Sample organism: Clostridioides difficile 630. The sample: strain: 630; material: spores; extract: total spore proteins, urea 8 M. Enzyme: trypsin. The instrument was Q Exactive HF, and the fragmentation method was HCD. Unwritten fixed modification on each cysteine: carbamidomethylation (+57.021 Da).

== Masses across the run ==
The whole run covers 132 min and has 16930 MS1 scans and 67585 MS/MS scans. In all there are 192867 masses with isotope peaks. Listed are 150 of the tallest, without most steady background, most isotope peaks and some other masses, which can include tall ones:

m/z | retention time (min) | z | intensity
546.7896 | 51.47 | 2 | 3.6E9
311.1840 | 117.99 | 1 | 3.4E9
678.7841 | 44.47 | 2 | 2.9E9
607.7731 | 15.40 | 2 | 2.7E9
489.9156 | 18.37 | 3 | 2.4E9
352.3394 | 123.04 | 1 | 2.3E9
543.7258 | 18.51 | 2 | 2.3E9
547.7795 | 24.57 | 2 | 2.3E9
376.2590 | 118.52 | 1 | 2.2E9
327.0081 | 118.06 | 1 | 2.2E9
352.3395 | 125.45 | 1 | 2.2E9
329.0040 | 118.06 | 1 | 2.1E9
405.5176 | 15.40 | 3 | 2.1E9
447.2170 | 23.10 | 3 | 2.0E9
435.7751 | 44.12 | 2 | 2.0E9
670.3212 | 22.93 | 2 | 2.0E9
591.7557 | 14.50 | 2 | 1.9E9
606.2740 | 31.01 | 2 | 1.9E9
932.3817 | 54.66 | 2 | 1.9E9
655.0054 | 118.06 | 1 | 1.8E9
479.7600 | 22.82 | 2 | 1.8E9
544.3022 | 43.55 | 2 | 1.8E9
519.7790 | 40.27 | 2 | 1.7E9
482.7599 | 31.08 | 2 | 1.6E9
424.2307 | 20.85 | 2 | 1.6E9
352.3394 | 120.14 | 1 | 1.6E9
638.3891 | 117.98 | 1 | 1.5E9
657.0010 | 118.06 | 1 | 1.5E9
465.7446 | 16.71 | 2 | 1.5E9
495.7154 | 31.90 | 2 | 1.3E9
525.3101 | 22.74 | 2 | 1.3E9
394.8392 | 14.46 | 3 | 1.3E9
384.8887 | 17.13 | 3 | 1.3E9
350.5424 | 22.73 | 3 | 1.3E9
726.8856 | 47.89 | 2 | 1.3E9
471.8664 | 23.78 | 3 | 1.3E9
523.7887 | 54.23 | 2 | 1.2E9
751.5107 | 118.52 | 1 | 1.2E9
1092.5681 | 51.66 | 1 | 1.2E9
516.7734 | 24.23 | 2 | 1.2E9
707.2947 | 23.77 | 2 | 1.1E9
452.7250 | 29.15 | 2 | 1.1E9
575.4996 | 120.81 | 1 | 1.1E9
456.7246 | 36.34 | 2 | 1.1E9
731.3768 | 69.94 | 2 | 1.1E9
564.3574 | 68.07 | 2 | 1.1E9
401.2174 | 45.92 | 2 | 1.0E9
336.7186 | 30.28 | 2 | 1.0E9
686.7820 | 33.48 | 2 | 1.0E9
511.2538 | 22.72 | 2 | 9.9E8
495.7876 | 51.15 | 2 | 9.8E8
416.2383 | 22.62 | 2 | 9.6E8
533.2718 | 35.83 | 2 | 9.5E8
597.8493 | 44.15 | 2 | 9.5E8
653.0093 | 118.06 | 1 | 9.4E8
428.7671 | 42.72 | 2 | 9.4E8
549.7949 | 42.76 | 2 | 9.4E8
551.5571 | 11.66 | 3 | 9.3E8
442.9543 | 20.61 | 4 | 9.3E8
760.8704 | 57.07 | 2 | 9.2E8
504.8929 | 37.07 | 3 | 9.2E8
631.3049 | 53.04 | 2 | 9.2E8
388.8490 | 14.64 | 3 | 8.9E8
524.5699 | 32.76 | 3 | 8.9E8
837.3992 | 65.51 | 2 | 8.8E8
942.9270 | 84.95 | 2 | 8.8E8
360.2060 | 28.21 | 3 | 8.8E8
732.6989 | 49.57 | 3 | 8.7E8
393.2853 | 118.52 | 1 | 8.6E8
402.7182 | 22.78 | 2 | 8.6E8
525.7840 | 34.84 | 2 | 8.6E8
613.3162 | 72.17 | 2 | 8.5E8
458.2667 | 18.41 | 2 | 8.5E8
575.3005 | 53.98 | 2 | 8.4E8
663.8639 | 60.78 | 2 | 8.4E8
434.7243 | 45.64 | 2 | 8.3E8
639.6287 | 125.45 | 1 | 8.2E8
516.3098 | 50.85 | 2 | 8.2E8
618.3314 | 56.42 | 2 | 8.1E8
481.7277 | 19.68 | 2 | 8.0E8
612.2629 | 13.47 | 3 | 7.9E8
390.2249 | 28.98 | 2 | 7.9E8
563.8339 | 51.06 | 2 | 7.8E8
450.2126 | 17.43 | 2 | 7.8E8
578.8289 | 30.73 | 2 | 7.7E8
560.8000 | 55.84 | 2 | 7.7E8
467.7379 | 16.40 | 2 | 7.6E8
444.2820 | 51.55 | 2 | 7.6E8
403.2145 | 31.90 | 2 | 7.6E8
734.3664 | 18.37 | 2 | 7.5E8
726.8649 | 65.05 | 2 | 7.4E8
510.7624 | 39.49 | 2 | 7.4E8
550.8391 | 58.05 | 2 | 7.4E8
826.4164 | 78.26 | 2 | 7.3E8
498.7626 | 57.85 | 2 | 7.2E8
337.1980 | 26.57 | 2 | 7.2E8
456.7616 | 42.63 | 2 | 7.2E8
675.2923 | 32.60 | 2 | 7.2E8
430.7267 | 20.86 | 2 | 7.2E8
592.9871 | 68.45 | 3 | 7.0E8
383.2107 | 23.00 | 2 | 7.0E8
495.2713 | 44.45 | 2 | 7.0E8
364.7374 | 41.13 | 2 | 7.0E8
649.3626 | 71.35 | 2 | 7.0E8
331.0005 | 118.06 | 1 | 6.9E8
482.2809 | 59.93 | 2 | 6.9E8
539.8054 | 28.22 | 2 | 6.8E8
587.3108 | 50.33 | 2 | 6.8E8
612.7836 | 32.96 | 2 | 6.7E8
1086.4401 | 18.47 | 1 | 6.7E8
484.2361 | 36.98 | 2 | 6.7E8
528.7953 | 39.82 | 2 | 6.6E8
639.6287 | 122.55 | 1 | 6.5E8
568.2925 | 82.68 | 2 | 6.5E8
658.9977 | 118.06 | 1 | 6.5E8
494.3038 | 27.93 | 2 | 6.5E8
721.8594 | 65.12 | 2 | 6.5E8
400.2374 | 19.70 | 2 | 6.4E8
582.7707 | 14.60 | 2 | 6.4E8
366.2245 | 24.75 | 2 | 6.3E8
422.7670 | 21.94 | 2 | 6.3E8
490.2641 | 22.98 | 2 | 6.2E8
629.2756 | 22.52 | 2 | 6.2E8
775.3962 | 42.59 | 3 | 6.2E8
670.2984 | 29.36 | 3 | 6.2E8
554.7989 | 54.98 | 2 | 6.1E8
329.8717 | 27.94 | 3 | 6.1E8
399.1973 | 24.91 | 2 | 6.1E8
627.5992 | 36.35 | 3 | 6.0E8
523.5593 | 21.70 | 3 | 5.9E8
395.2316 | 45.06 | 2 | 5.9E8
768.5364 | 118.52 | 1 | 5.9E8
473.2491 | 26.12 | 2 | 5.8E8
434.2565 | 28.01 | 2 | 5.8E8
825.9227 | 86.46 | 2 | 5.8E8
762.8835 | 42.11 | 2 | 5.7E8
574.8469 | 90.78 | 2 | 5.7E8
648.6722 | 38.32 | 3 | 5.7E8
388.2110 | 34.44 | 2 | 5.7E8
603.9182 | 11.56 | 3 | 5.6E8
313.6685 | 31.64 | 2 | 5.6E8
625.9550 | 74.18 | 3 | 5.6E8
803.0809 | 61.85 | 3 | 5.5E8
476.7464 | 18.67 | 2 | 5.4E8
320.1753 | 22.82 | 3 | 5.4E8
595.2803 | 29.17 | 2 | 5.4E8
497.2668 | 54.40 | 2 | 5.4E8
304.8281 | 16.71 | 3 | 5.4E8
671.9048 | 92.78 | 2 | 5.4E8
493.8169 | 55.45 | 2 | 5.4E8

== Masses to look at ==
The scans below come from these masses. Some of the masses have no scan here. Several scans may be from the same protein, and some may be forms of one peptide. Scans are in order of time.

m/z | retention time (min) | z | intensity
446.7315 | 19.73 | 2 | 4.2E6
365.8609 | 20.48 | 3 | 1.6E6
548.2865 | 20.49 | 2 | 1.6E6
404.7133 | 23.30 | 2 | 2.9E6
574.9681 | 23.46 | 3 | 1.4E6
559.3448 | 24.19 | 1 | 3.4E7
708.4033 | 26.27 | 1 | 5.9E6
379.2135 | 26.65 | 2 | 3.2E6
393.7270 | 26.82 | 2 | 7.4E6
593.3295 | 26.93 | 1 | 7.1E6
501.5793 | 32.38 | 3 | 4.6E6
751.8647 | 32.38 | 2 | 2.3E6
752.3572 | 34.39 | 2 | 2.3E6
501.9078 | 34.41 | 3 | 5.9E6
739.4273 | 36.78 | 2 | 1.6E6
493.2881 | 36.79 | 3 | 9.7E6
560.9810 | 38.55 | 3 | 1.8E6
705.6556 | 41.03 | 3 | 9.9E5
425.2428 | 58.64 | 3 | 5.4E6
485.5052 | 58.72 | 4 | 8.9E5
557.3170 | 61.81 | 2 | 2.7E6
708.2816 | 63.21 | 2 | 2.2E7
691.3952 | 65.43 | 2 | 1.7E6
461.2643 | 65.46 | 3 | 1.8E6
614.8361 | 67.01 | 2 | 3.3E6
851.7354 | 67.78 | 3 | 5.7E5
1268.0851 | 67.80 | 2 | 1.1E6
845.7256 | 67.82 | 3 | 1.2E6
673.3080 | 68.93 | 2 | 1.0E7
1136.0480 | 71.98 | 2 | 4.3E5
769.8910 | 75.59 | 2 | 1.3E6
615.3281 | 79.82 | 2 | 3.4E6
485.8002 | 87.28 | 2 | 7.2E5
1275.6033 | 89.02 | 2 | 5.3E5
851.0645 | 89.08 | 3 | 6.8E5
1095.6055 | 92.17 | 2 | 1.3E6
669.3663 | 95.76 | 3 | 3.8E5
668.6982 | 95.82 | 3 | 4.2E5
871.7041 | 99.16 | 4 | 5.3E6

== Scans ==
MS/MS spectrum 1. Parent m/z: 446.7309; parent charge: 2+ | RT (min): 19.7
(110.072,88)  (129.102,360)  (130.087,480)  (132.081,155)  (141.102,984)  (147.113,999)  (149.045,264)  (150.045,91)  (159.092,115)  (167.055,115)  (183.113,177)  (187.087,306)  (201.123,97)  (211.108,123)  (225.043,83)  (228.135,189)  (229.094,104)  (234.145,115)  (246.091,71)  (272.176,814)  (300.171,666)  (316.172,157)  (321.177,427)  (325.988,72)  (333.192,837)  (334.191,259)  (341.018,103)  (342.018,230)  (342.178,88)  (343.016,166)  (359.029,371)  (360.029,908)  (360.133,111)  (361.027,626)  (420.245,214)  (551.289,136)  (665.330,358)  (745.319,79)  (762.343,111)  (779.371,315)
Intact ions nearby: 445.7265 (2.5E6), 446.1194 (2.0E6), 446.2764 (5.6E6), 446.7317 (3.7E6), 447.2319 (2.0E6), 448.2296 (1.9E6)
Leading candidate: LNNMVSSK [very strong, 99%]
From: Aconitate hydratase (Citrate hydro-lyase) (acnB, Q18A28)
Fragment ions:
ion	m/z
y1-H2O	129.102
y1-NH3	130.087
y1	147.113
b2-NH3	211.108
b2	228.135
y2	234.145
y3	321.177
b3	342.178
int(NNM)	360.133
y4	420.245
y5	551.289
y6	665.330
y7-NH3	762.343
y7	779.371

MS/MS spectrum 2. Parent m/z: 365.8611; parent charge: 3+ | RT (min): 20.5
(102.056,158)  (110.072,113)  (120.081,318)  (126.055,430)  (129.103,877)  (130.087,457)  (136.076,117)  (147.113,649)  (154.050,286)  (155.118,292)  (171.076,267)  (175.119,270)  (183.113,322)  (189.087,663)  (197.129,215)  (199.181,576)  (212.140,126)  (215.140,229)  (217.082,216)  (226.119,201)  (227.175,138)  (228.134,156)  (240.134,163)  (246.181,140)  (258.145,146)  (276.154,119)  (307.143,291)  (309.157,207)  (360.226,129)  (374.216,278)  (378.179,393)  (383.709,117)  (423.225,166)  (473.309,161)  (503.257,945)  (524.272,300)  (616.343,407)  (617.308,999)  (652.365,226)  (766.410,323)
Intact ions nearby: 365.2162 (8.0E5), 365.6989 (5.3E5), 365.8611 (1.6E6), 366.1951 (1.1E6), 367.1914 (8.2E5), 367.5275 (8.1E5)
Leading candidate: SEINKTFEK [very strong, 99%]
From: Conjugative transposon protein Tn1549-like, CTn5-Orf2 (CD630_18460, Q187F5)
Fragment ions:
ion	m/z
imm. E	102.056
imm. F	120.081
y1-H2O	129.103
y1-NH3	130.087
y1	147.113
a2	189.087
b2	217.082
y2-H2O	258.145
y2	276.154
y6^2+	383.709
y3	423.225
y4	524.272
y5	652.365
y6	766.410

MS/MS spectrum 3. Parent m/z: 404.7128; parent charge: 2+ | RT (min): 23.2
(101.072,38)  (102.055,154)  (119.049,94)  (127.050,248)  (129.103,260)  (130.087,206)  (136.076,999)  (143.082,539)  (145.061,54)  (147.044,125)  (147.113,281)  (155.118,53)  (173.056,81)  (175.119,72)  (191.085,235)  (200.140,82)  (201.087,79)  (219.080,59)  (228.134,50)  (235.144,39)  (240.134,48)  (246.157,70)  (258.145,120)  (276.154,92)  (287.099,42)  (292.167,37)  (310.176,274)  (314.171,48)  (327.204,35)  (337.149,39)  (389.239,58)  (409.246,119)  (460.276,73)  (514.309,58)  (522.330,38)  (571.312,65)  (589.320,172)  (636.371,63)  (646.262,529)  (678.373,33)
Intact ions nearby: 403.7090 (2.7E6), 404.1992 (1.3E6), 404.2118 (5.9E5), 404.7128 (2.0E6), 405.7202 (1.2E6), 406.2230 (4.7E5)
Leading candidate: GDNIVYK [strong, 90%]
From: Aconitate hydratase (Citrate hydro-lyase) (acnB, Q18A28)
Fragment ions:
ion	m/z
y1-H2O	129.103
y1-NH3	130.087
imm. Y	136.076
a2	145.061
y1	147.113
b2	173.056
b3	287.099
y2-H2O	292.167
y2	310.176
int(NIV)	327.204
y3	409.246
y4	522.330
y5	636.371

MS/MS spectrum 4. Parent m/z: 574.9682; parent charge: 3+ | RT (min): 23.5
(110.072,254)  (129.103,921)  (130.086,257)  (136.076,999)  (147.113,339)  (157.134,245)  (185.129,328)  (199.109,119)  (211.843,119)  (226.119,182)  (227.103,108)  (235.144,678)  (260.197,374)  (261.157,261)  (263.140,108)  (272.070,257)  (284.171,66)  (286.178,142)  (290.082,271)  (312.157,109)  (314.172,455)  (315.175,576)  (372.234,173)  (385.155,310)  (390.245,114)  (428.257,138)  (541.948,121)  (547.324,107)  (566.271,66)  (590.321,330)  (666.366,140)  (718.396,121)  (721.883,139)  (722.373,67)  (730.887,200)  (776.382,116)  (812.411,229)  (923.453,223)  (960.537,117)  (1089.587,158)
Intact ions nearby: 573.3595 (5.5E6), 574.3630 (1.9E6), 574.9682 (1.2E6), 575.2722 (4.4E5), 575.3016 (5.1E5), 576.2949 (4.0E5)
Leading candidate: VYENKEELKSEINK [very strong, 99%]
From: Conjugative transposon protein Tn1549-like, CTn5-Orf2 (CD630_18460, Q187F5)
Fragment ions:
ion	m/z
y1-H2O	129.103
y1-NH3	130.086
imm. Y	136.076
y1	147.113
a2	235.144
y2	261.157
b2	263.140
y13^3+	541.948
y5	590.321
y11^2+	666.366
y12-H2O^2+	721.883
y12-NH3^2+	722.373
y12^2+	730.887
y13^2+	812.411
y8	960.537
y9	1089.587

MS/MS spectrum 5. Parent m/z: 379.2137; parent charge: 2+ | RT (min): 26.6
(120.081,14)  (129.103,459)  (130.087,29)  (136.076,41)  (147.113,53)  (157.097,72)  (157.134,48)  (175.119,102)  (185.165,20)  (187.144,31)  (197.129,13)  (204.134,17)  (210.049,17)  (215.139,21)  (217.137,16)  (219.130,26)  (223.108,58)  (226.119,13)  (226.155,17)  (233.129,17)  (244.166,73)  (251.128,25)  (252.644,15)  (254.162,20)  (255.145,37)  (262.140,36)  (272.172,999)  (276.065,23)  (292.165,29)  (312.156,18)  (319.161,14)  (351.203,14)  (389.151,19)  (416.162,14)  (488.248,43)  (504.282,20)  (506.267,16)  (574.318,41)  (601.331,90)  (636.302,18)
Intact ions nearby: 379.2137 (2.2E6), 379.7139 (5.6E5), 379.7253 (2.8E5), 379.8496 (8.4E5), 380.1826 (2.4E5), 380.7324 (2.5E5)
Leading candidate: GVLTDPR [strong, 95%]
From: Aconitate hydratase (Citrate hydro-lyase) (acnB, Q18A28)
Fragment ions:
ion	m/z
a2	129.103
b2	157.097
y1	175.119
int(LT-CO)	187.144
int(LT-H2O)	197.129
int(LT)	215.139
y2-H2O	254.162
y2-NH3	255.145
y2	272.172
y5-H2O^2+	292.165
y4	488.248
y5	601.331

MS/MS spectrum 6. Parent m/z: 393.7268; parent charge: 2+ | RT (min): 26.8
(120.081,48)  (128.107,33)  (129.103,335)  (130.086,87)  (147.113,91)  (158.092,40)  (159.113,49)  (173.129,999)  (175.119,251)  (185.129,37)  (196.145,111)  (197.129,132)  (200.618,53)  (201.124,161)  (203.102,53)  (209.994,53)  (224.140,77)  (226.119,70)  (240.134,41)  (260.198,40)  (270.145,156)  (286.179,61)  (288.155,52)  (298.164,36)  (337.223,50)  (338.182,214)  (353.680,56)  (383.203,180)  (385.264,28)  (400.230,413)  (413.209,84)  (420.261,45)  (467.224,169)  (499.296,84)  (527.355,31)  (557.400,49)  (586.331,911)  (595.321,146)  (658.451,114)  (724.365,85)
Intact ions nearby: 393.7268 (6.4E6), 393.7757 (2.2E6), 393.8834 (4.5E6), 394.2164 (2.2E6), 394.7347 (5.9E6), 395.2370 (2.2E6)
Leading candidate: SLSVPQR [weak, 55%]
From: Aconitate hydratase (Citrate hydro-lyase) (acnB, Q18A28), if the peptide is right
Fragment ions:
ion	m/z
y1-NH3	158.092
a2	173.129
y1	175.119
int(VP)	197.129
b2	201.124
int(PQ)	226.119
b3-H2O	270.145
b3	288.155
y3-NH3	383.203
y3	400.230
y4	499.296
y5	586.331

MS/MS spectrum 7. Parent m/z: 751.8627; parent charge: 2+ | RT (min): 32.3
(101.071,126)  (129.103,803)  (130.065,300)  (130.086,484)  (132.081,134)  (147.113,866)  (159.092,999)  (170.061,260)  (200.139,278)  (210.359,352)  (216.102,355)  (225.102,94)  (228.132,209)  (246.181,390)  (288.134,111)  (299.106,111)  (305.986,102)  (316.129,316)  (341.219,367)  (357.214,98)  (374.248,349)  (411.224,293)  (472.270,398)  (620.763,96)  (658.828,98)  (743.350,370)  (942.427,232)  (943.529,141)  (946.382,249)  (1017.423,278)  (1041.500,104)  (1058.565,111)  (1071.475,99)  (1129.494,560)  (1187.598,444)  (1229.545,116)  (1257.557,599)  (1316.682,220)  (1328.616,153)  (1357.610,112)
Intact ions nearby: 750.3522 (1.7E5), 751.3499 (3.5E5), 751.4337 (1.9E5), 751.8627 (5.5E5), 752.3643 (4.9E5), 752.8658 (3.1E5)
Leading candidate: WEEDERNGLQVK [very strong, 99%]
From: Conjugative transposon protein Tn1549-like, CTn5-Orf2 (CD630_18460, Q187F5)
Fragment ions:
ion	m/z
imm. Q	101.071
y1-H2O	129.103
y1-NH3	130.086
y1	147.113
imm. W	159.092
int(QV-CO)	200.139
int(QV)	228.132
y2	246.181
a2	288.134
b2	316.129
int(LQV)	341.219
y3-NH3	357.214
y8^2+	472.270
b10-NH3^2+	620.763
y11^2+	658.828
parent-NH3^2+	743.350
y8	943.529
y9	1058.565
b9	1129.494
y10	1187.598
b10	1257.557

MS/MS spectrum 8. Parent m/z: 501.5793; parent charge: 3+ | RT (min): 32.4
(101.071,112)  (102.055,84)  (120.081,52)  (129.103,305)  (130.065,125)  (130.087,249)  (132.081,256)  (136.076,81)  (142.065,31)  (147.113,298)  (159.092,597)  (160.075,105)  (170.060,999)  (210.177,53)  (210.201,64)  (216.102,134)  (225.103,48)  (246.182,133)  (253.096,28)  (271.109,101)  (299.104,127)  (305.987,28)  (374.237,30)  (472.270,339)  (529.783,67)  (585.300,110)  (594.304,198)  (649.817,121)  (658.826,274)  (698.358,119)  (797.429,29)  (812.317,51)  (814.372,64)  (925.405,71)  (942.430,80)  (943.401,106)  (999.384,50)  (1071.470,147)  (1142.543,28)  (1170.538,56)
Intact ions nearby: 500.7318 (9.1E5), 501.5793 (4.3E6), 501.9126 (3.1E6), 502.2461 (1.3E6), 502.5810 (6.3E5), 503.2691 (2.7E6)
Same neutral mass as scan 7, at another charge and at about the same time. The peaks in common include that scan's y1, y2, y8^2+ and y11^2+.
Leading candidate: WEEDERNGLQVK [very strong, 99%]
From: Conjugative transposon protein Tn1549-like, CTn5-Orf2 (CD630_18460, Q187F5)
Fragment ions:
ion	m/z
imm. Q	101.071
imm. E	102.055
y1-H2O	129.103
y1-NH3	130.087
y1	147.113
imm. W	159.092
y2	246.182
y3	374.237
y8^2+	472.270
y9^2+	529.783
y10-H2O^2+	585.300
y10^2+	594.304
y11-H2O^2+	649.817
y11^2+	658.826
b8-NH3	999.384

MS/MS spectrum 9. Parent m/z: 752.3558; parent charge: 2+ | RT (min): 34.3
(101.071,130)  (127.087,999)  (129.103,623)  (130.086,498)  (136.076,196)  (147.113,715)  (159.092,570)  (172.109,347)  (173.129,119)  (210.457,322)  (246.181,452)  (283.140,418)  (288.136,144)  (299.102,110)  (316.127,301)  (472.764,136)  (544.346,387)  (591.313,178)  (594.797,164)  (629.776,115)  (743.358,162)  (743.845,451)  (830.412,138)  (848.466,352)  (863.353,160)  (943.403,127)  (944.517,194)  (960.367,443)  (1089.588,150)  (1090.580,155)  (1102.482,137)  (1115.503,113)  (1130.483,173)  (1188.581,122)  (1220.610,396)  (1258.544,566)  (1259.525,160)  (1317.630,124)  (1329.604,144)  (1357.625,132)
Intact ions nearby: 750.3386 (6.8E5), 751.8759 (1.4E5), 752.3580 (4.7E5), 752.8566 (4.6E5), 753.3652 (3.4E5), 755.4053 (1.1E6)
Against scan 8, the neutral mass is about 0.98 Da heavier. Shared peaks include scan 8's y1 and y2. Shifted by that mass, divided by the ion's charge: scan 8's y8^2+ to 472.764, y10^2+ to 594.797.
Leading candidate: WEEDERN(deam)GLQVK [strong, 95%]
From: Conjugative transposon protein Tn1549-like, CTn5-Orf2 (CD630_18460, Q187F5)
Fragment ions:
ion	m/z
imm. Q	101.071
y1-H2O	129.103
y1-NH3	130.086
y1	147.113
imm. W	159.092
y2	246.181
a2	288.136
b2	316.127
y8^2+	472.764
y5	544.346
y10^2+	594.797
b10^2+	629.776
parent-H2O^2+	743.358
parent-NH3^2+	743.845
y8	944.517
b7	960.367
a9	1102.482
b9	1130.483
y10	1188.581
b10	1258.544
y11	1317.630
a11	1329.604
b11	1357.625

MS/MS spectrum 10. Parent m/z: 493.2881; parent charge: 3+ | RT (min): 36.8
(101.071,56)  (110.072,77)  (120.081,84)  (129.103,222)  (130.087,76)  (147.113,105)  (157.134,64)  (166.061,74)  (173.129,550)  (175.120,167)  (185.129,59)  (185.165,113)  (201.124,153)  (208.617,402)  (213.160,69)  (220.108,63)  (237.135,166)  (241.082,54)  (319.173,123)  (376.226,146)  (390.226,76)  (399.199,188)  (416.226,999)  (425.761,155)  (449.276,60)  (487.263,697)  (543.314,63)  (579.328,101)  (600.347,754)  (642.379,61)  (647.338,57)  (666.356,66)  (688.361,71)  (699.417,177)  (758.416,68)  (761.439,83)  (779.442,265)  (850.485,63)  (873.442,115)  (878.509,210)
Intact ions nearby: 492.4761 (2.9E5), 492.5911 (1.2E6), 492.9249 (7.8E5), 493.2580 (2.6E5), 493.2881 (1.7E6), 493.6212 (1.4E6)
Leading candidate: VHKDVSLVIAPGSR [very strong, 99%]
From: Aconitate hydratase (Citrate hydro-lyase) (acnB, Q18A28)
Fragment ions:
ion	m/z
imm. H	110.072
int(IA-CO)	157.134
int(SL-CO)	173.129
y1	175.120
int(IA)	185.129
int(LV-CO)	185.165
int(SL)	201.124
y4^2+	208.617
int(LV)	213.160
b2	237.135
y3	319.173
b7^2+	390.226
y4-NH3	399.199
y4	416.226
y5	487.263
b5	579.328
y6	600.347
b6	666.356
y7	699.417
b7-H2O	761.439
b7	779.442
b8	878.509

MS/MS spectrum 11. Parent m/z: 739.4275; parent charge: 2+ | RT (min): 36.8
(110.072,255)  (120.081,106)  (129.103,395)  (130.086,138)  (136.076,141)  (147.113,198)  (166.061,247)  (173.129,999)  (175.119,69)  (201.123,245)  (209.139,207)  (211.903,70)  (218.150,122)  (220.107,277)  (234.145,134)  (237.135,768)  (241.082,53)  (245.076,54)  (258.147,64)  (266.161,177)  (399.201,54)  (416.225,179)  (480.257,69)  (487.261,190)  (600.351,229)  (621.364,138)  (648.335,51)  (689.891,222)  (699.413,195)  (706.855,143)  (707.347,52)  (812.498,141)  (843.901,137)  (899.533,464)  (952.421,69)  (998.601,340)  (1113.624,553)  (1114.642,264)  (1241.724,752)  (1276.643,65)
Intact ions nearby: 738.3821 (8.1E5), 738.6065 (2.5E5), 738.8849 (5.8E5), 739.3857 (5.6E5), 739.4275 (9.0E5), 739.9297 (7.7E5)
The same neutral mass as scan 10, in a different charge state and at about the same time. The peaks in common include scan 10's b2, y1, y4, y5, y6 and y7.
Leading candidate: VHKDVSLVIAPGSR [very strong, 99%]
From: Aconitate hydratase (Citrate hydro-lyase) (acnB, Q18A28)
Fragment ions:
ion	m/z
imm. H	110.072
int(SL-CO)	173.129
y1	175.119
int(SL)	201.123
a2	209.139
b2	237.135
int(HK)	266.161
y4-NH3	399.201
y4	416.225
b4	480.257
y5	487.261
y6	600.351
y12^2+	621.364
y13^2+	689.891
y7	699.413
y8	812.498
y9	899.533
y10	998.601
y11	1113.624
y12	1241.724

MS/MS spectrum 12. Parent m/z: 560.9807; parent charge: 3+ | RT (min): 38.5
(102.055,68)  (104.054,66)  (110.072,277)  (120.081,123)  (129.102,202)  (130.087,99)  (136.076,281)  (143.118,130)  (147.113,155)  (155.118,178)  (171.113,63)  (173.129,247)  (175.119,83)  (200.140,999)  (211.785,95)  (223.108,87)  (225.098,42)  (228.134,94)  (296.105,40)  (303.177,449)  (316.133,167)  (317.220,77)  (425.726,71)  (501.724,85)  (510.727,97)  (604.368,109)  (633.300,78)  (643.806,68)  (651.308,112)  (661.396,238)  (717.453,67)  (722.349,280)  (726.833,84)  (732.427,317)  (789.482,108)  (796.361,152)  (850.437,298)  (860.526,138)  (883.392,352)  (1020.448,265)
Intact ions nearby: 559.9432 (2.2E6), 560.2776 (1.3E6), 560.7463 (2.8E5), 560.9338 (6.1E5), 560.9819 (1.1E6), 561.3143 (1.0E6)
Leading candidate: KHIVDGEAVAGSSIGIK [strong, 90%]
From: Aconitate hydratase (Citrate hydro-lyase) (acnB, Q18A28)
Fragment ions:
ion	m/z
imm. E	102.055
imm. H	110.072
y1-H2O	129.102
y1-NH3	130.087
y1	147.113
int(VAG)	228.134
y3	317.220
b8^2+	425.726
y6	604.368
y7	661.396
y8	732.427
b8	850.437

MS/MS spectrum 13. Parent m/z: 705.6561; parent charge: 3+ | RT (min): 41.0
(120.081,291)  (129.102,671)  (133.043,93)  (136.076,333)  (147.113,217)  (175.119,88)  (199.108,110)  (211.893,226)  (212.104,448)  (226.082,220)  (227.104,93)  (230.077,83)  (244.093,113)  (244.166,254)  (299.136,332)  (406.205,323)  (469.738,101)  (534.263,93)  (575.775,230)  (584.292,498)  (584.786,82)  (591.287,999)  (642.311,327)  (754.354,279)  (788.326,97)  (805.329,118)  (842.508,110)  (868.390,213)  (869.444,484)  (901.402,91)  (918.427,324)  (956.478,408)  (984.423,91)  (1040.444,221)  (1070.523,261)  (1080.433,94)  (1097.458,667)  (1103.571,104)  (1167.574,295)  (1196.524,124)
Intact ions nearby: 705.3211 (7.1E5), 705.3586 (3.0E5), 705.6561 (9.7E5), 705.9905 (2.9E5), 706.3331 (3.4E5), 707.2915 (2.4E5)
Leading candidate: AKDNN(deam)GGFIVGGDNYGQGSSR picked at isotope +1 [moderate, 75%]; else AKDN(deam)NGGFIVGGDNYGQGSSR picked at isotope +1 [very weak, 15%]
From: Aconitate hydratase (Citrate hydro-lyase) (acnB, Q18A28)
Fragment ions for the leading candidate:
ion	m/z
imm. F	120.081
imm. Y	136.076
y1	175.119
int(DN)	230.077
y4	406.205
y5	534.263
y6	591.287
y7	754.354
b8-NH3	788.326
y8	868.390
b9-NH3	901.402
b9	918.427
y10	1040.444
y11-NH3	1080.433
y11	1097.458
y12	1196.524

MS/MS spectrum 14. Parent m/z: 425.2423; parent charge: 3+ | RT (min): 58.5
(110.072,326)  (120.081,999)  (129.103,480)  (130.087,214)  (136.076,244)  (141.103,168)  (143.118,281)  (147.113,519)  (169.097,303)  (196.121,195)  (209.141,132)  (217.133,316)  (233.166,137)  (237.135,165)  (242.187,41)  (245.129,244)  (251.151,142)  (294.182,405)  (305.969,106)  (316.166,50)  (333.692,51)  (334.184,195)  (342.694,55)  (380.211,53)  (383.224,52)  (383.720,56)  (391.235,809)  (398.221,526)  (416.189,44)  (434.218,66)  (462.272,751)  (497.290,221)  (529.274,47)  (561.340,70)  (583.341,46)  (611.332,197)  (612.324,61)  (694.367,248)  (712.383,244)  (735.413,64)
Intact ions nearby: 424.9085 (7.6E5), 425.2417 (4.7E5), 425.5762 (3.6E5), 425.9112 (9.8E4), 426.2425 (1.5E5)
Leading candidate: FIHVNTVAPFK picked at isotope +1 [very strong, 99%]
From: Conjugative transposon protein Tn1549-like, CTn5-Orf2 (CD630_18460, Q187F5)
Fragment ions:
ion	m/z
imm. H	110.072
imm. F	120.081
y1-H2O	129.103
y1-NH3	130.087
int(AP-CO)	141.103
y1	147.113
int(AP)	169.097
y3^2+	196.121
int(HV-CO)	209.141
int(PF-CO)	217.133
a2	233.166
int(HV)	237.135
int(PF)	245.129
int(IH)	251.151
y2	294.182
int(APF)	316.166
b3-H2O	380.211
y3	391.235
b3	398.221
y4	462.272
b4	497.290
y5	561.340
a5	583.341
b5	611.332
b6-H2O	694.367
b6	712.383

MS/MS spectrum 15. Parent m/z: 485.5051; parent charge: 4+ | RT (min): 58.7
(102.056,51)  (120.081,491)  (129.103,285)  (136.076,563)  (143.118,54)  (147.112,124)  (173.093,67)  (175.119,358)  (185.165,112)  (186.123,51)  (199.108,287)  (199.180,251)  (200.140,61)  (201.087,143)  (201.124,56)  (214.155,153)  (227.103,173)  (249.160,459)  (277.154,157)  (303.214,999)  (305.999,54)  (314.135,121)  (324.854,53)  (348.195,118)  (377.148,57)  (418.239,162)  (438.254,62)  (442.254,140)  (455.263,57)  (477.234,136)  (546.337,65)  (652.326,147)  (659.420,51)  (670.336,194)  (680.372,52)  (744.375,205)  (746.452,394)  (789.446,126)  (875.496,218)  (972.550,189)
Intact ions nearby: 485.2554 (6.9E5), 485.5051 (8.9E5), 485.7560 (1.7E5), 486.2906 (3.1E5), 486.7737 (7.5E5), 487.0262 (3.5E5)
Leading candidate: YIAEFDNIPESLKDKR picked at isotope +1 [very strong, 98%]
From: Conjugative transposon protein Tn1549-like, CTn5-Orf2 (CD630_18460, Q187F5)
Fragment ions:
ion	m/z
imm. E	102.056
imm. F	120.081
imm. Y	136.076
int(AE-CO)	173.093
y1	175.119
int(PE-CO)	199.108
int(AE)	201.087
int(SL)	201.124
int(PE)	227.103
a2	249.160
b2	277.154
y2	303.214
int(PES)	314.135
y8^3+	324.854
b3	348.195
int(FDN)	377.148
y3	418.239
y7^2+	438.254
b4	477.234
y4	546.337
y5	659.420
int(PESLKD)	670.336
y6	746.452
y7	875.496
y8	972.550

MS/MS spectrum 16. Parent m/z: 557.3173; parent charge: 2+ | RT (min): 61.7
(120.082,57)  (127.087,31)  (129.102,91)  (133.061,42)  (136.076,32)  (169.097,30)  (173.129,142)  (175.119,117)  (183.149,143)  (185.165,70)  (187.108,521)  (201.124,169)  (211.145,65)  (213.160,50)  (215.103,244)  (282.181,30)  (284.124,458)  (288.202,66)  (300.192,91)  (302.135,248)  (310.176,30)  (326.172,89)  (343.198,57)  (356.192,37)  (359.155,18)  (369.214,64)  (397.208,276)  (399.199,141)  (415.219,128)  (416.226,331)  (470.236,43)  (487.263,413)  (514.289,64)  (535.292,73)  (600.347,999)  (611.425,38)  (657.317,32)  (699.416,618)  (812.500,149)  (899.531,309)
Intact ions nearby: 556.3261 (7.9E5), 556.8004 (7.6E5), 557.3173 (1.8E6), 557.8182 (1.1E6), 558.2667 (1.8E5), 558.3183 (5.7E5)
Against scan 11, this peptide measures about 364.22 Da lighter. The peaks in common include scan 11's y1, y4, y5, y6, y7, y8 and y9.
Leading candidate: DVSLVIAPGSR [very strong, 99%]
From: Aconitate hydratase (Citrate hydro-lyase) (acnB, Q18A28)
Fragment ions:
ion	m/z
int(AP)	169.097
int(SL-CO)	173.129
y1	175.119
int(LV-CO)	185.165
a2	187.108
int(SL)	201.124
int(LV)	213.160
b2	215.103
int(IAP)	282.181
b3-H2O	284.124
int(VSL)	300.192
b3	302.135
b4-H2O	397.208
y4-NH3	399.199
b4	415.219
y4	416.226
y5-NH3	470.236
y5	487.263
b5	514.289
y6	600.347
y7	699.416
y8	812.500
y9	899.531

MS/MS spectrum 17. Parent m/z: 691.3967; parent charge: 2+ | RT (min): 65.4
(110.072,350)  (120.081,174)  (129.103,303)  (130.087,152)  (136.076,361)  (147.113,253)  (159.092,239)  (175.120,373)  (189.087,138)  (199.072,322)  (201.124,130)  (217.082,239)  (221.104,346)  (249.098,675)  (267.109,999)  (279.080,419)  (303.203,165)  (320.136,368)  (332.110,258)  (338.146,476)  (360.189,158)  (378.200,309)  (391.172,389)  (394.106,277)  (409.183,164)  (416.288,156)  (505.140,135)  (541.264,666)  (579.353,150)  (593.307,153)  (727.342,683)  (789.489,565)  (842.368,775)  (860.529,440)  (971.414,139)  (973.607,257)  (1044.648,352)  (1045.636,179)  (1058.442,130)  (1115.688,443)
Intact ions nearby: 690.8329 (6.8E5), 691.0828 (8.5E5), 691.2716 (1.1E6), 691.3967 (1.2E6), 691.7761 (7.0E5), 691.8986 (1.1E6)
Leading candidate: EHAALAPLYLGVK [very strong, 99%]
From: Aconitate hydratase (Citrate hydro-lyase) (acnB, Q18A28)
Fragment ions:
ion	m/z
imm. H	110.072
y1-H2O	129.103
y1-NH3	130.087
imm. Y	136.076
y1	147.113
b2-H2O	249.098
b2	267.109
y3	303.203
b3-H2O	320.136
b3	338.146
b4-H2O	391.172
b4	409.183
y4	416.288
y5	579.353
b6	593.307
y7	789.489
y8	860.529
y9	973.607
y10	1044.648
y11	1115.688

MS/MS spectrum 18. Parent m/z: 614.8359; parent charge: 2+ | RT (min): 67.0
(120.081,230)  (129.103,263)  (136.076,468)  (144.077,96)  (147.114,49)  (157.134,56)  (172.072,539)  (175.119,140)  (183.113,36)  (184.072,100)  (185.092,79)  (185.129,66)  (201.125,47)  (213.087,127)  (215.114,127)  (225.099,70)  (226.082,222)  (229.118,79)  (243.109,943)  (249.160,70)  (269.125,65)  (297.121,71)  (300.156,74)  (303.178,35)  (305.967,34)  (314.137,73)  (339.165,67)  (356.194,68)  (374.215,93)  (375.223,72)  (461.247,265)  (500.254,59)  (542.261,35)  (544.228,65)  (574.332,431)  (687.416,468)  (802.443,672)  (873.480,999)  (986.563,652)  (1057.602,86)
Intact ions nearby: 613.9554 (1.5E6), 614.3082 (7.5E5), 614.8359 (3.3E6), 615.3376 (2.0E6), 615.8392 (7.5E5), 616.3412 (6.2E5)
Leading candidate: NGALADIISAGAR [very strong, 99%]
From: Aconitate hydratase (Citrate hydro-lyase) (acnB, Q18A28)
Fragment ions:
ion	m/z
a2	144.077
int(AL-CO)	157.134
b2	172.072
y1	175.119
int(IS-H2O)	183.113
int(AL)	185.129
int(IS)	201.125
a3	215.114
b3-H2O	225.099
b3-NH3	226.082
int(DI)	229.118
b3	243.109
int(LAD)	300.156
y3	303.178
b4-NH3	339.165
b4	356.194
y4	374.215
y5	461.247
b6	542.261
y6	574.332
y7	687.416
y8	802.443
y9	873.480
y10	986.563
y11	1057.602

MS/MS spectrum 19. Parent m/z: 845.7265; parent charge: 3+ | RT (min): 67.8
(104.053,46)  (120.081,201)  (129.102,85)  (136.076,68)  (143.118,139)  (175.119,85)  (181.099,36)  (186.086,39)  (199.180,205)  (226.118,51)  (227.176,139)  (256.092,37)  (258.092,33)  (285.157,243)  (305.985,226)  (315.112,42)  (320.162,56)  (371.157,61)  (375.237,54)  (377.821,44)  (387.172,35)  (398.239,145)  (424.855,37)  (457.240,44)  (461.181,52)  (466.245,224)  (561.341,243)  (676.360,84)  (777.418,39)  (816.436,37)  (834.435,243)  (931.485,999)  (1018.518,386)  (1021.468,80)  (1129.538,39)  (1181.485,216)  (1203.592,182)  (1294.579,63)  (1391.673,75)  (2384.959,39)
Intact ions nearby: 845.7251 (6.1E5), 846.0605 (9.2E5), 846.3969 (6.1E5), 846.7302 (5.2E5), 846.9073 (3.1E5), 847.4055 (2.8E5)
Leading candidate: ILENSCGPCIGMGQSPGTDSVSLR [strong, 90%]
From: Aconitate hydratase (Citrate hydro-lyase) (acnB, Q18A28)
Fragment ions:
ion	m/z
imm. M	104.053
y1	175.119
int(GQ)	186.086
a2	199.180
b2	227.176
int(PC)	258.092
int(CGP)	315.112
int(PGTD)	371.157
y3	375.237
y9-H2O^2+	457.240
y9^2+	466.245
y5	561.341
y6	676.360
y7	777.418
y8-H2O	816.436
y8	834.435
y9	931.485
y10	1018.518
y11-NH3	1129.538
y12	1203.592
y14	1391.673

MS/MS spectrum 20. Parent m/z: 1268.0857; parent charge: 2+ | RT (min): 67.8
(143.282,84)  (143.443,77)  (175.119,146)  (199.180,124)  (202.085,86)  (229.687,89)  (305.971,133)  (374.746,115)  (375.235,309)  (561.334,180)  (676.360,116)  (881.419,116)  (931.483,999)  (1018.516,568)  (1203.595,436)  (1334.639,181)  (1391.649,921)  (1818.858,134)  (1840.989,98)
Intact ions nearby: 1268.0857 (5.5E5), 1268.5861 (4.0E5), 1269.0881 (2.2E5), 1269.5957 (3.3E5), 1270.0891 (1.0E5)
The same neutral mass as scan 19, in a different charge state and at about the same time. Shared peaks include scan 19's y1, y3, y5, y6, y9, y10, y12 and y14.
Leading candidate: ILENSCGPCIGMGQSPGTDSVSLR [strong, 90%]
From: Aconitate hydratase (Citrate hydro-lyase) (acnB, Q18A28)
Fragment ions:
ion	m/z
y1	175.119
a2	199.180
y3	375.235
y5	561.334
y6	676.360
y17^2+	881.419
y9	931.483
y10	1018.516
y12	1203.595
y13	1334.639
y14	1391.649
y18	1818.858

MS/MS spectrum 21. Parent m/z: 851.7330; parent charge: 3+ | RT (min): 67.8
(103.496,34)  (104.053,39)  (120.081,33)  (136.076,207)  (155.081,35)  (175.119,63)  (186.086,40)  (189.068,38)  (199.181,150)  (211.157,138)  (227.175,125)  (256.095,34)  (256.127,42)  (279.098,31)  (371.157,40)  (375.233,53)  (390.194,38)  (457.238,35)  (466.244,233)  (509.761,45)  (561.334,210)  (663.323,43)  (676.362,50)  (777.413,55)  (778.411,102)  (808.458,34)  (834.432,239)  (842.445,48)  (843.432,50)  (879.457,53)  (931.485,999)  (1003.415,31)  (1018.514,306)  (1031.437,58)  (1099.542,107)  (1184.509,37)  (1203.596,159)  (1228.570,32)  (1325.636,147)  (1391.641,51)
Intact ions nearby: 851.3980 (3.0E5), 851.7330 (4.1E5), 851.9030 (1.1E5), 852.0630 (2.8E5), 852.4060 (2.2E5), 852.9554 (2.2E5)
Leading candidate: ILENSCGPCIGM(ox)GQSPGTDSVSLR picked at isotope +2 [strong, 90%]
From: Aconitate hydratase (Citrate hydro-lyase) (acnB, Q18A28)
Fragment ions:
ion	m/z
imm. M	104.053
int(GP)	155.081
y1	175.119
int(GQ)	186.086
a2	199.181
b2	227.175
int(PGT)	256.127
int(PGTD)	371.157
y3	375.233
y9-H2O^2+	457.238
y9^2+	466.244
y10^2+	509.761
y5	561.334
y6	676.362
y7	777.413
y7 isotope	778.411
y8	834.432
y9	931.485
y10	1018.514
b9	1031.437
b11-NH3	1184.509
y12	1203.596

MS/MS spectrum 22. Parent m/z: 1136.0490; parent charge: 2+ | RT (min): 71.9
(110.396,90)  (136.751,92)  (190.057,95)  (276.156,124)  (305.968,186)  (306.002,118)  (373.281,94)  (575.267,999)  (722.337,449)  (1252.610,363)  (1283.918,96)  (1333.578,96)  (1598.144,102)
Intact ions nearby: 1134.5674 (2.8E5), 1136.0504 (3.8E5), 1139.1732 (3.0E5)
Leading candidate: ATITNM(ox)GAELGATTSIFPSDEK picked at isotope +1 [weak, 60%]
From: Aconitate hydratase (Citrate hydro-lyase) (acnB, Q18A28), if the peptide is right
Fragment ions:
ion	m/z
y2	276.156
y5	575.267
y6	722.337
y12	1252.610

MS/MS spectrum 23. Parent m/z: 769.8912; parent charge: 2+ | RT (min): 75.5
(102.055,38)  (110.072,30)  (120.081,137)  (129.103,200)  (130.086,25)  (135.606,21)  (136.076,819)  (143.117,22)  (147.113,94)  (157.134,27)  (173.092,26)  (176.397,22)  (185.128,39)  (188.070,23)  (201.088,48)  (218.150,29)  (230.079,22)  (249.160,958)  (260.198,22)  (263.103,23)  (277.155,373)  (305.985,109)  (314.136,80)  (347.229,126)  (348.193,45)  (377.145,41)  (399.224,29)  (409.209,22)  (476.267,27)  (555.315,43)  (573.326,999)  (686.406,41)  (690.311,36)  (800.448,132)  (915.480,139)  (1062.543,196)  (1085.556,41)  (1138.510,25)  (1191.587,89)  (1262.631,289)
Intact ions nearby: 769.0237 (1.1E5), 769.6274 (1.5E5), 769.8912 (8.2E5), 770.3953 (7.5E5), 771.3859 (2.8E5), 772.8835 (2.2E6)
Leading candidate: YIAEFDNIPESLK [very strong, 99%]
From: Conjugative transposon protein Tn1549-like, CTn5-Orf2 (CD630_18460, Q187F5)
Fragment ions:
ion	m/z
imm. E	102.055
imm. F	120.081
y1-H2O	129.103
y1-NH3	130.086
imm. Y	136.076
y1	147.113
int(IA-CO)	157.134
int(AE-CO)	173.092
int(IA)	185.128
int(AE)	201.088
int(DN)	230.079
a2	249.160
y2	260.198
int(FD)	263.103
b2	277.155
int(PES)	314.136
y3	347.229
b3	348.193
int(FDN)	377.145
y4	476.267
y5-H2O	555.315
y5	573.326
y6	686.406
y7	800.448
y8	915.480
y9	1062.543
y10	1191.587
y11	1262.631

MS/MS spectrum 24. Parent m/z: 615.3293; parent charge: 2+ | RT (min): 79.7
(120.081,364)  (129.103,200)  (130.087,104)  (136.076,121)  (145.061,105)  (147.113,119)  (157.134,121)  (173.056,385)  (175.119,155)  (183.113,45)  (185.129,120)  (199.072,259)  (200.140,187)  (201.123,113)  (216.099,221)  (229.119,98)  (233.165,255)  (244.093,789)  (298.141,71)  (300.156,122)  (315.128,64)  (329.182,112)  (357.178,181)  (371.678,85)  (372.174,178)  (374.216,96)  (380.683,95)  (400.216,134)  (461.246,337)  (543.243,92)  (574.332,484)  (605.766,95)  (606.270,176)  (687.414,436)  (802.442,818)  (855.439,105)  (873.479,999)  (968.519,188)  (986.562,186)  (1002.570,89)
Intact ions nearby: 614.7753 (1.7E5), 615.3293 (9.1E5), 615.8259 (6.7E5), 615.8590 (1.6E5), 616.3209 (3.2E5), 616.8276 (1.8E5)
Against scan 18, the neutral mass is about 0.99 Da heavier. Recurring here: scan 18's y1, y4, y5, y6, y7, y8, y9 and y10. Moved by the same mass: that scan's b2 to 173.056, b3 to 244.093, b4 to 357.178, b6 to 543.243.
Leading candidate: N(deam)GALADIISAGAR [very strong, 98%]
From: Aconitate hydratase (Citrate hydro-lyase) (acnB, Q18A28)
Fragment ions:
ion	m/z
a2	145.061
int(AL-CO)	157.134
b2	173.056
y1	175.119
int(IS-H2O)	183.113
int(AL)	185.129
int(IS)	201.123
a3	216.099
int(DI)	229.119
b3	244.093
int(LAD)	300.156
a4	329.182
b4	357.178
y4	374.216
y5	461.246
b6	543.243
y6	574.332
y7	687.414
y8	802.442
y9	873.479
y10	986.562

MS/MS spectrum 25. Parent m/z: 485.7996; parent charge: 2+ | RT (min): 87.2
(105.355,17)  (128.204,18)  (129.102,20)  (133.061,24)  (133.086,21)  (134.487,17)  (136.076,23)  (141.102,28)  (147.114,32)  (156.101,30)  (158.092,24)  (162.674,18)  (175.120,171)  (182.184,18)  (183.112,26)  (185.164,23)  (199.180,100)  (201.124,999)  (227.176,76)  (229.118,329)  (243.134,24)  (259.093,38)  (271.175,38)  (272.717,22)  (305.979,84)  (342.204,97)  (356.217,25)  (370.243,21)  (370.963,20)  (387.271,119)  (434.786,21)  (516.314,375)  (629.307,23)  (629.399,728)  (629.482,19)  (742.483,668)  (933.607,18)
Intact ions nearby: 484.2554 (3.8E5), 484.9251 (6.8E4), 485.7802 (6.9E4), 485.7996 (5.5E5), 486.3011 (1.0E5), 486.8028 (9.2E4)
Leading candidate: DIILEVLR [very strong, 99%]
From: Aconitate hydratase (Citrate hydro-lyase) (acnB, Q18A28)
Fragment ions:
ion	m/z
y1-NH3	158.092
y1	175.120
int(II-CO)	199.180
a2	201.124
int(II)	227.176
b2	229.118
int(LE)	243.134
y2-NH3	271.175
b3	342.204
int(ILE)	356.217
y3-NH3	370.243
y3	387.271
y4	516.314
y5	629.399
y6	742.483

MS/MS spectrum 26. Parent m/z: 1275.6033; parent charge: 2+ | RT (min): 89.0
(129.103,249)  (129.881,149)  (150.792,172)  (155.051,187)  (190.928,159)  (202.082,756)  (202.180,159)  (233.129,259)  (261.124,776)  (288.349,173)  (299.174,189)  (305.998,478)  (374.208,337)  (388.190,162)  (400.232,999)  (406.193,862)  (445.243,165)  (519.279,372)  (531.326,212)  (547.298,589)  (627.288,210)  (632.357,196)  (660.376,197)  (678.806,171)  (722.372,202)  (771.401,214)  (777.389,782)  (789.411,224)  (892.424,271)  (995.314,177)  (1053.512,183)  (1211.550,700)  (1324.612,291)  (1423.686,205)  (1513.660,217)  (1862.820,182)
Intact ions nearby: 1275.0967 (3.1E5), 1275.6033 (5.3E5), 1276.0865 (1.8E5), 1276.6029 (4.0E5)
Leading candidate: SNIPYLANYCFNTVDTEFPQR picked at isotope +1 [moderate, 65%]; else SNIPYLAN(deam)YCFNTVDTEFPQR [very weak, 15%]
Deamidation and a 13C precursor both add about 1 Da.
From: Aconitate hydratase (Citrate hydro-lyase) (acnB, Q18A28), if the peptide is right
Fragment ions for the leading candidate:
ion	m/z
b2	202.082
int(LAN)	299.174
int(IPY)	374.208
y3	400.232
int(PYLA)	445.243
y4	547.298
y6	777.389
y7	892.424
y12	1513.660

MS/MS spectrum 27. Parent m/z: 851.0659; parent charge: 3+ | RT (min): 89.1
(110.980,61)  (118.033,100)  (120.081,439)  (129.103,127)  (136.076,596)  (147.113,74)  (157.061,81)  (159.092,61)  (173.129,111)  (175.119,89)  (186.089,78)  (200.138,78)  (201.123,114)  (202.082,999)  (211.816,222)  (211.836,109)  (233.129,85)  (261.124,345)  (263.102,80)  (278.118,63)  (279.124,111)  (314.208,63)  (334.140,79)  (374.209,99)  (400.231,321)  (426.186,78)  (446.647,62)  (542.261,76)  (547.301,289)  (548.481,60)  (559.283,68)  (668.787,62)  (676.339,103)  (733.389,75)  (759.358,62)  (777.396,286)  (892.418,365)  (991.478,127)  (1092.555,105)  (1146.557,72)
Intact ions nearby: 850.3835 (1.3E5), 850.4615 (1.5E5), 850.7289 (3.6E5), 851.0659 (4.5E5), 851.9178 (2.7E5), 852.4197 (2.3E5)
Leading candidate: SNIPYLANYCFNTVDTEFPQR picked at isotope +2 [strong, 90%]
From: Aconitate hydratase (Citrate hydro-lyase) (acnB, Q18A28)
Fragment ions:
ion	m/z
imm. F	120.081
imm. Y	136.076
int(TV-CO)	173.129
y1	175.119
int(AN)	186.089
int(TV)	201.123
b2	202.082
int(PY-CO)	233.129
int(PY)	261.124
int(IPY)	374.209
y3	400.231
y4	547.301
y5	676.339
y6	777.396
y7	892.418
y8	991.478

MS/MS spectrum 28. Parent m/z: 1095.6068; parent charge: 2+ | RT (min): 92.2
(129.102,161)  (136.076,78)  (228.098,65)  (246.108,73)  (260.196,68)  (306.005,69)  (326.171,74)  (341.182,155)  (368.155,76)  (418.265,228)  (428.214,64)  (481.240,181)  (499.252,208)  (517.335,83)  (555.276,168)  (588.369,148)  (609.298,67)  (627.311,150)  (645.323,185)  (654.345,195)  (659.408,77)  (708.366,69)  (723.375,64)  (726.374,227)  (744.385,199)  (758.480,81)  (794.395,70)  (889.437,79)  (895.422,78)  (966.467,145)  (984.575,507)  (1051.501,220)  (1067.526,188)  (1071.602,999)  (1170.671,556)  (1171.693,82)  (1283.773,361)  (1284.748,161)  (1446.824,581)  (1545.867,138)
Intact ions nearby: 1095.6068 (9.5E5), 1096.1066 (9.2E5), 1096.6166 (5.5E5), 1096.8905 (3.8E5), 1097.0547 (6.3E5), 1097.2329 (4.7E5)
Leading candidate: SGTLSAQVYLVSPEVAAVSAIK [very strong, 99%]
From: Aconitate hydratase (Citrate hydro-lyase) (acnB, Q18A28)
Fragment ions:
ion	m/z
y1-H2O	129.102
imm. Y	136.076
b3-H2O	228.098
b3	246.108
y2	260.196
int(PEV)	326.171
b4-H2O	341.182
y4	418.265
b5-H2O	428.214
b6-H2O	499.252
y5	517.335
y6	588.369
b7-H2O	627.311
b7	645.323
y7	659.408
b8-H2O	726.374
b8	744.385
y8	758.480
b9-H2O	889.437
y10	984.575
y11	1071.602
y12	1170.671
y13	1283.773
y14	1446.824
y15	1545.867

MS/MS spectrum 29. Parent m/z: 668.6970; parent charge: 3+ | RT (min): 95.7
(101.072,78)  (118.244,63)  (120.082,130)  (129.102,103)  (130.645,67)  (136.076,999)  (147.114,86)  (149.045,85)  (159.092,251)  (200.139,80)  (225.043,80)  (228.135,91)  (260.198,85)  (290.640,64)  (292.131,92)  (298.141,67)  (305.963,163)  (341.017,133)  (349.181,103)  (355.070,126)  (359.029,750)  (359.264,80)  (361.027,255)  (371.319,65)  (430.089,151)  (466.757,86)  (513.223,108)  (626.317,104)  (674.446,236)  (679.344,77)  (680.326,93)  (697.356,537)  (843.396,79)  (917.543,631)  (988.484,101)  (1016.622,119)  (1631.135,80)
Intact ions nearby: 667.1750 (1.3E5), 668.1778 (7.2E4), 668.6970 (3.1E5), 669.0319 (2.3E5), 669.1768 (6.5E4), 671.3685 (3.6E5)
Leading candidate: TPAENLAYQVGWTTLVLK [very strong, 99%]
From: Conjugative transposon protein Tn1549-like, CTn5-Orf2 (CD630_18460, Q187F5)
Fragment ions:
ion	m/z
imm. Q	101.072
y1-H2O	129.102
imm. Y	136.076
y1	147.114
imm. W	159.092
int(NL-CO)	200.139
int(NL)	228.135
y2	260.198
int(YQ)	292.131
int(PAE)	298.141
y3	359.264
b5	513.223
b6	626.317
y6	674.446
b7-H2O	679.344
b7-NH3	680.326
b7	697.356
b8-NH3	843.396
y8	917.543
b9	988.484
y9	1016.622

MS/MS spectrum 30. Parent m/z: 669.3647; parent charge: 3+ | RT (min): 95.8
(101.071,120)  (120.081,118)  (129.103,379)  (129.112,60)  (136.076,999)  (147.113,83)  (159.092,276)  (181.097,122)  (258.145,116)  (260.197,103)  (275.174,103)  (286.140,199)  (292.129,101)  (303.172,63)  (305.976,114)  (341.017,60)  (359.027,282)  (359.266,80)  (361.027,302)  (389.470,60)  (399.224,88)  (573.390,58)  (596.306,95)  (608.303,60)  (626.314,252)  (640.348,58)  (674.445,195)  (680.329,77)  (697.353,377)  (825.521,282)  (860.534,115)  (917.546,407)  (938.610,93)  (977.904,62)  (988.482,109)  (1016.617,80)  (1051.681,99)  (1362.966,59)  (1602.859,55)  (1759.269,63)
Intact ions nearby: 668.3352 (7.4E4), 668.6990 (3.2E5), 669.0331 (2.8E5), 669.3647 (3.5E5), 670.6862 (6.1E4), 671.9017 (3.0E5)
Leading candidate: TPAENLAYQVGWTTLVLK picked at isotope +2 [very strong, 98%]
From: Conjugative transposon protein Tn1549-like, CTn5-Orf2 (CD630_18460, Q187F5)
Fragment ions:
ion	m/z
imm. Q	101.071
y1-H2O	129.103
imm. Y	136.076
y1	147.113
imm. W	159.092
b2-H2O	181.097
y2	260.197
int(YQ)	292.129
y3	359.266
int(PAENLA)	596.306
b6-H2O	608.303
b6	626.314
y6	674.445
b7-NH3	680.329
b7	697.353
y7	860.534
y8	917.546
b9	988.482
y9	1016.617

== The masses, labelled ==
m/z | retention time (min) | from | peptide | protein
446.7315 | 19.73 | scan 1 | LNNMVSSK | acnB
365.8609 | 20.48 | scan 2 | SEINKTFEK | Conjugative transposon protein Tn1549-like, CTn5-Orf2 (Q187F5)
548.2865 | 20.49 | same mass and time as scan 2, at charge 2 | SEINKTFEK | Conjugative transposon protein Tn1549-like, CTn5-Orf2 (Q187F5)
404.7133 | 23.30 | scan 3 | GDNIVYK | acnB
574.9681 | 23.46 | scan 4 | VYENKEELKSEINK | Conjugative transposon protein Tn1549-like, CTn5-Orf2 (Q187F5)
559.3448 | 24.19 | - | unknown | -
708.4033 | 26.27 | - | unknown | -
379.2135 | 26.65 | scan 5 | GVLTDPR | acnB
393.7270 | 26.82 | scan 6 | SLSVPQR (uncertain) | acnB, if the peptide is right
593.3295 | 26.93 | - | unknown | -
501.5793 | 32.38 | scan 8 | WEEDERNGLQVK | Conjugative transposon protein Tn1549-like, CTn5-Orf2 (Q187F5)
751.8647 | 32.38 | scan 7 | WEEDERNGLQVK | Conjugative transposon protein Tn1549-like, CTn5-Orf2 (Q187F5)
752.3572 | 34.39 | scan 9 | WEEDERN(deam)GLQVK | Conjugative transposon protein Tn1549-like, CTn5-Orf2 (Q187F5)
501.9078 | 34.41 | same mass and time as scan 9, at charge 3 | WEEDERN(deam)GLQVK | Conjugative transposon protein Tn1549-like, CTn5-Orf2 (Q187F5)
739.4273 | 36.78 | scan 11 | VHKDVSLVIAPGSR | acnB
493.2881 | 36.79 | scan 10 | VHKDVSLVIAPGSR | acnB
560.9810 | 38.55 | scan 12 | KHIVDGEAVAGSSIGIK | acnB
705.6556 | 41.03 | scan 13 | AKDNN(deam)GGFIVGGDNYGQGSSR picked at isotope +1 (uncertain) | acnB
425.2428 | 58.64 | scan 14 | FIHVNTVAPFK picked at isotope +1 | Conjugative transposon protein Tn1549-like, CTn5-Orf2 (Q187F5)
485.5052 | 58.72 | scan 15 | YIAEFDNIPESLKDKR picked at isotope +1 | Conjugative transposon protein Tn1549-like, CTn5-Orf2 (Q187F5)
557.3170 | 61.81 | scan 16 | DVSLVIAPGSR | acnB
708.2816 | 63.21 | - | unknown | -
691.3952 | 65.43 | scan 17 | EHAALAPLYLGVK | acnB
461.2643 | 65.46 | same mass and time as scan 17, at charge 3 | EHAALAPLYLGVK | acnB
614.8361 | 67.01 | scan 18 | NGALADIISAGAR | acnB
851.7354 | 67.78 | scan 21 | ILENSCGPCIGM(ox)GQSPGTDSVSLR picked at isotope +2 | acnB
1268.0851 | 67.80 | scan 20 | ILENSCGPCIGMGQSPGTDSVSLR | acnB
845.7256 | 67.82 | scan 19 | ILENSCGPCIGMGQSPGTDSVSLR | acnB
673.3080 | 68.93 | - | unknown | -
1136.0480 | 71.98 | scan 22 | ATITNM(ox)GAELGATTSIFPSDEK picked at isotope +1 (uncertain) | acnB, if the peptide is right
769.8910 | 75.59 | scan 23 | YIAEFDNIPESLK | Conjugative transposon protein Tn1549-like, CTn5-Orf2 (Q187F5)
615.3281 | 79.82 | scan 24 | N(deam)GALADIISAGAR | acnB
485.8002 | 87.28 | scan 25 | DIILEVLR | acnB
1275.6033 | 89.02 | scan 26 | SNIPYLANYCFNTVDTEFPQR picked at isotope +1 (uncertain) | acnB, if the peptide is right
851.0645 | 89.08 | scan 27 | SNIPYLANYCFNTVDTEFPQR picked at isotope +2 | acnB
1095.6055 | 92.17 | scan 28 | SGTLSAQVYLVSPEVAAVSAIK | acnB
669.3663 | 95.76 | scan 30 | TPAENLAYQVGWTTLVLK picked at isotope +2 | Conjugative transposon protein Tn1549-like, CTn5-Orf2 (Q187F5)
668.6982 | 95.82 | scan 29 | TPAENLAYQVGWTTLVLK | Conjugative transposon protein Tn1549-like, CTn5-Orf2 (Q187F5)
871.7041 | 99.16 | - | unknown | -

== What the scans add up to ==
- Scans 1, 3, 5, 10, 11, 12, 13, 16, 17, 18, 19, 20, 21, 24, 25, 27 and 28: 13 peptides of Aconitate hydratase (Citrate hydro-lyase) (acnB, Q18A28). These scans cover residues 2-8, 12-28, 165-180, 317-330, 339-375, 385-413 and 494-548 of its 641 residues. Scans 6, 22 and 26 may belong here too.
- Scans 2, 4, 7, 8, 9, 14, 15, 23, 29 and 30: 7 peptides of Conjugative transposon protein Tn1549-like, CTn5-Orf2 (CD630_18460, Q187F5). These scans cover residues 3-36, 43-72 and 148-158 of its 172 residues.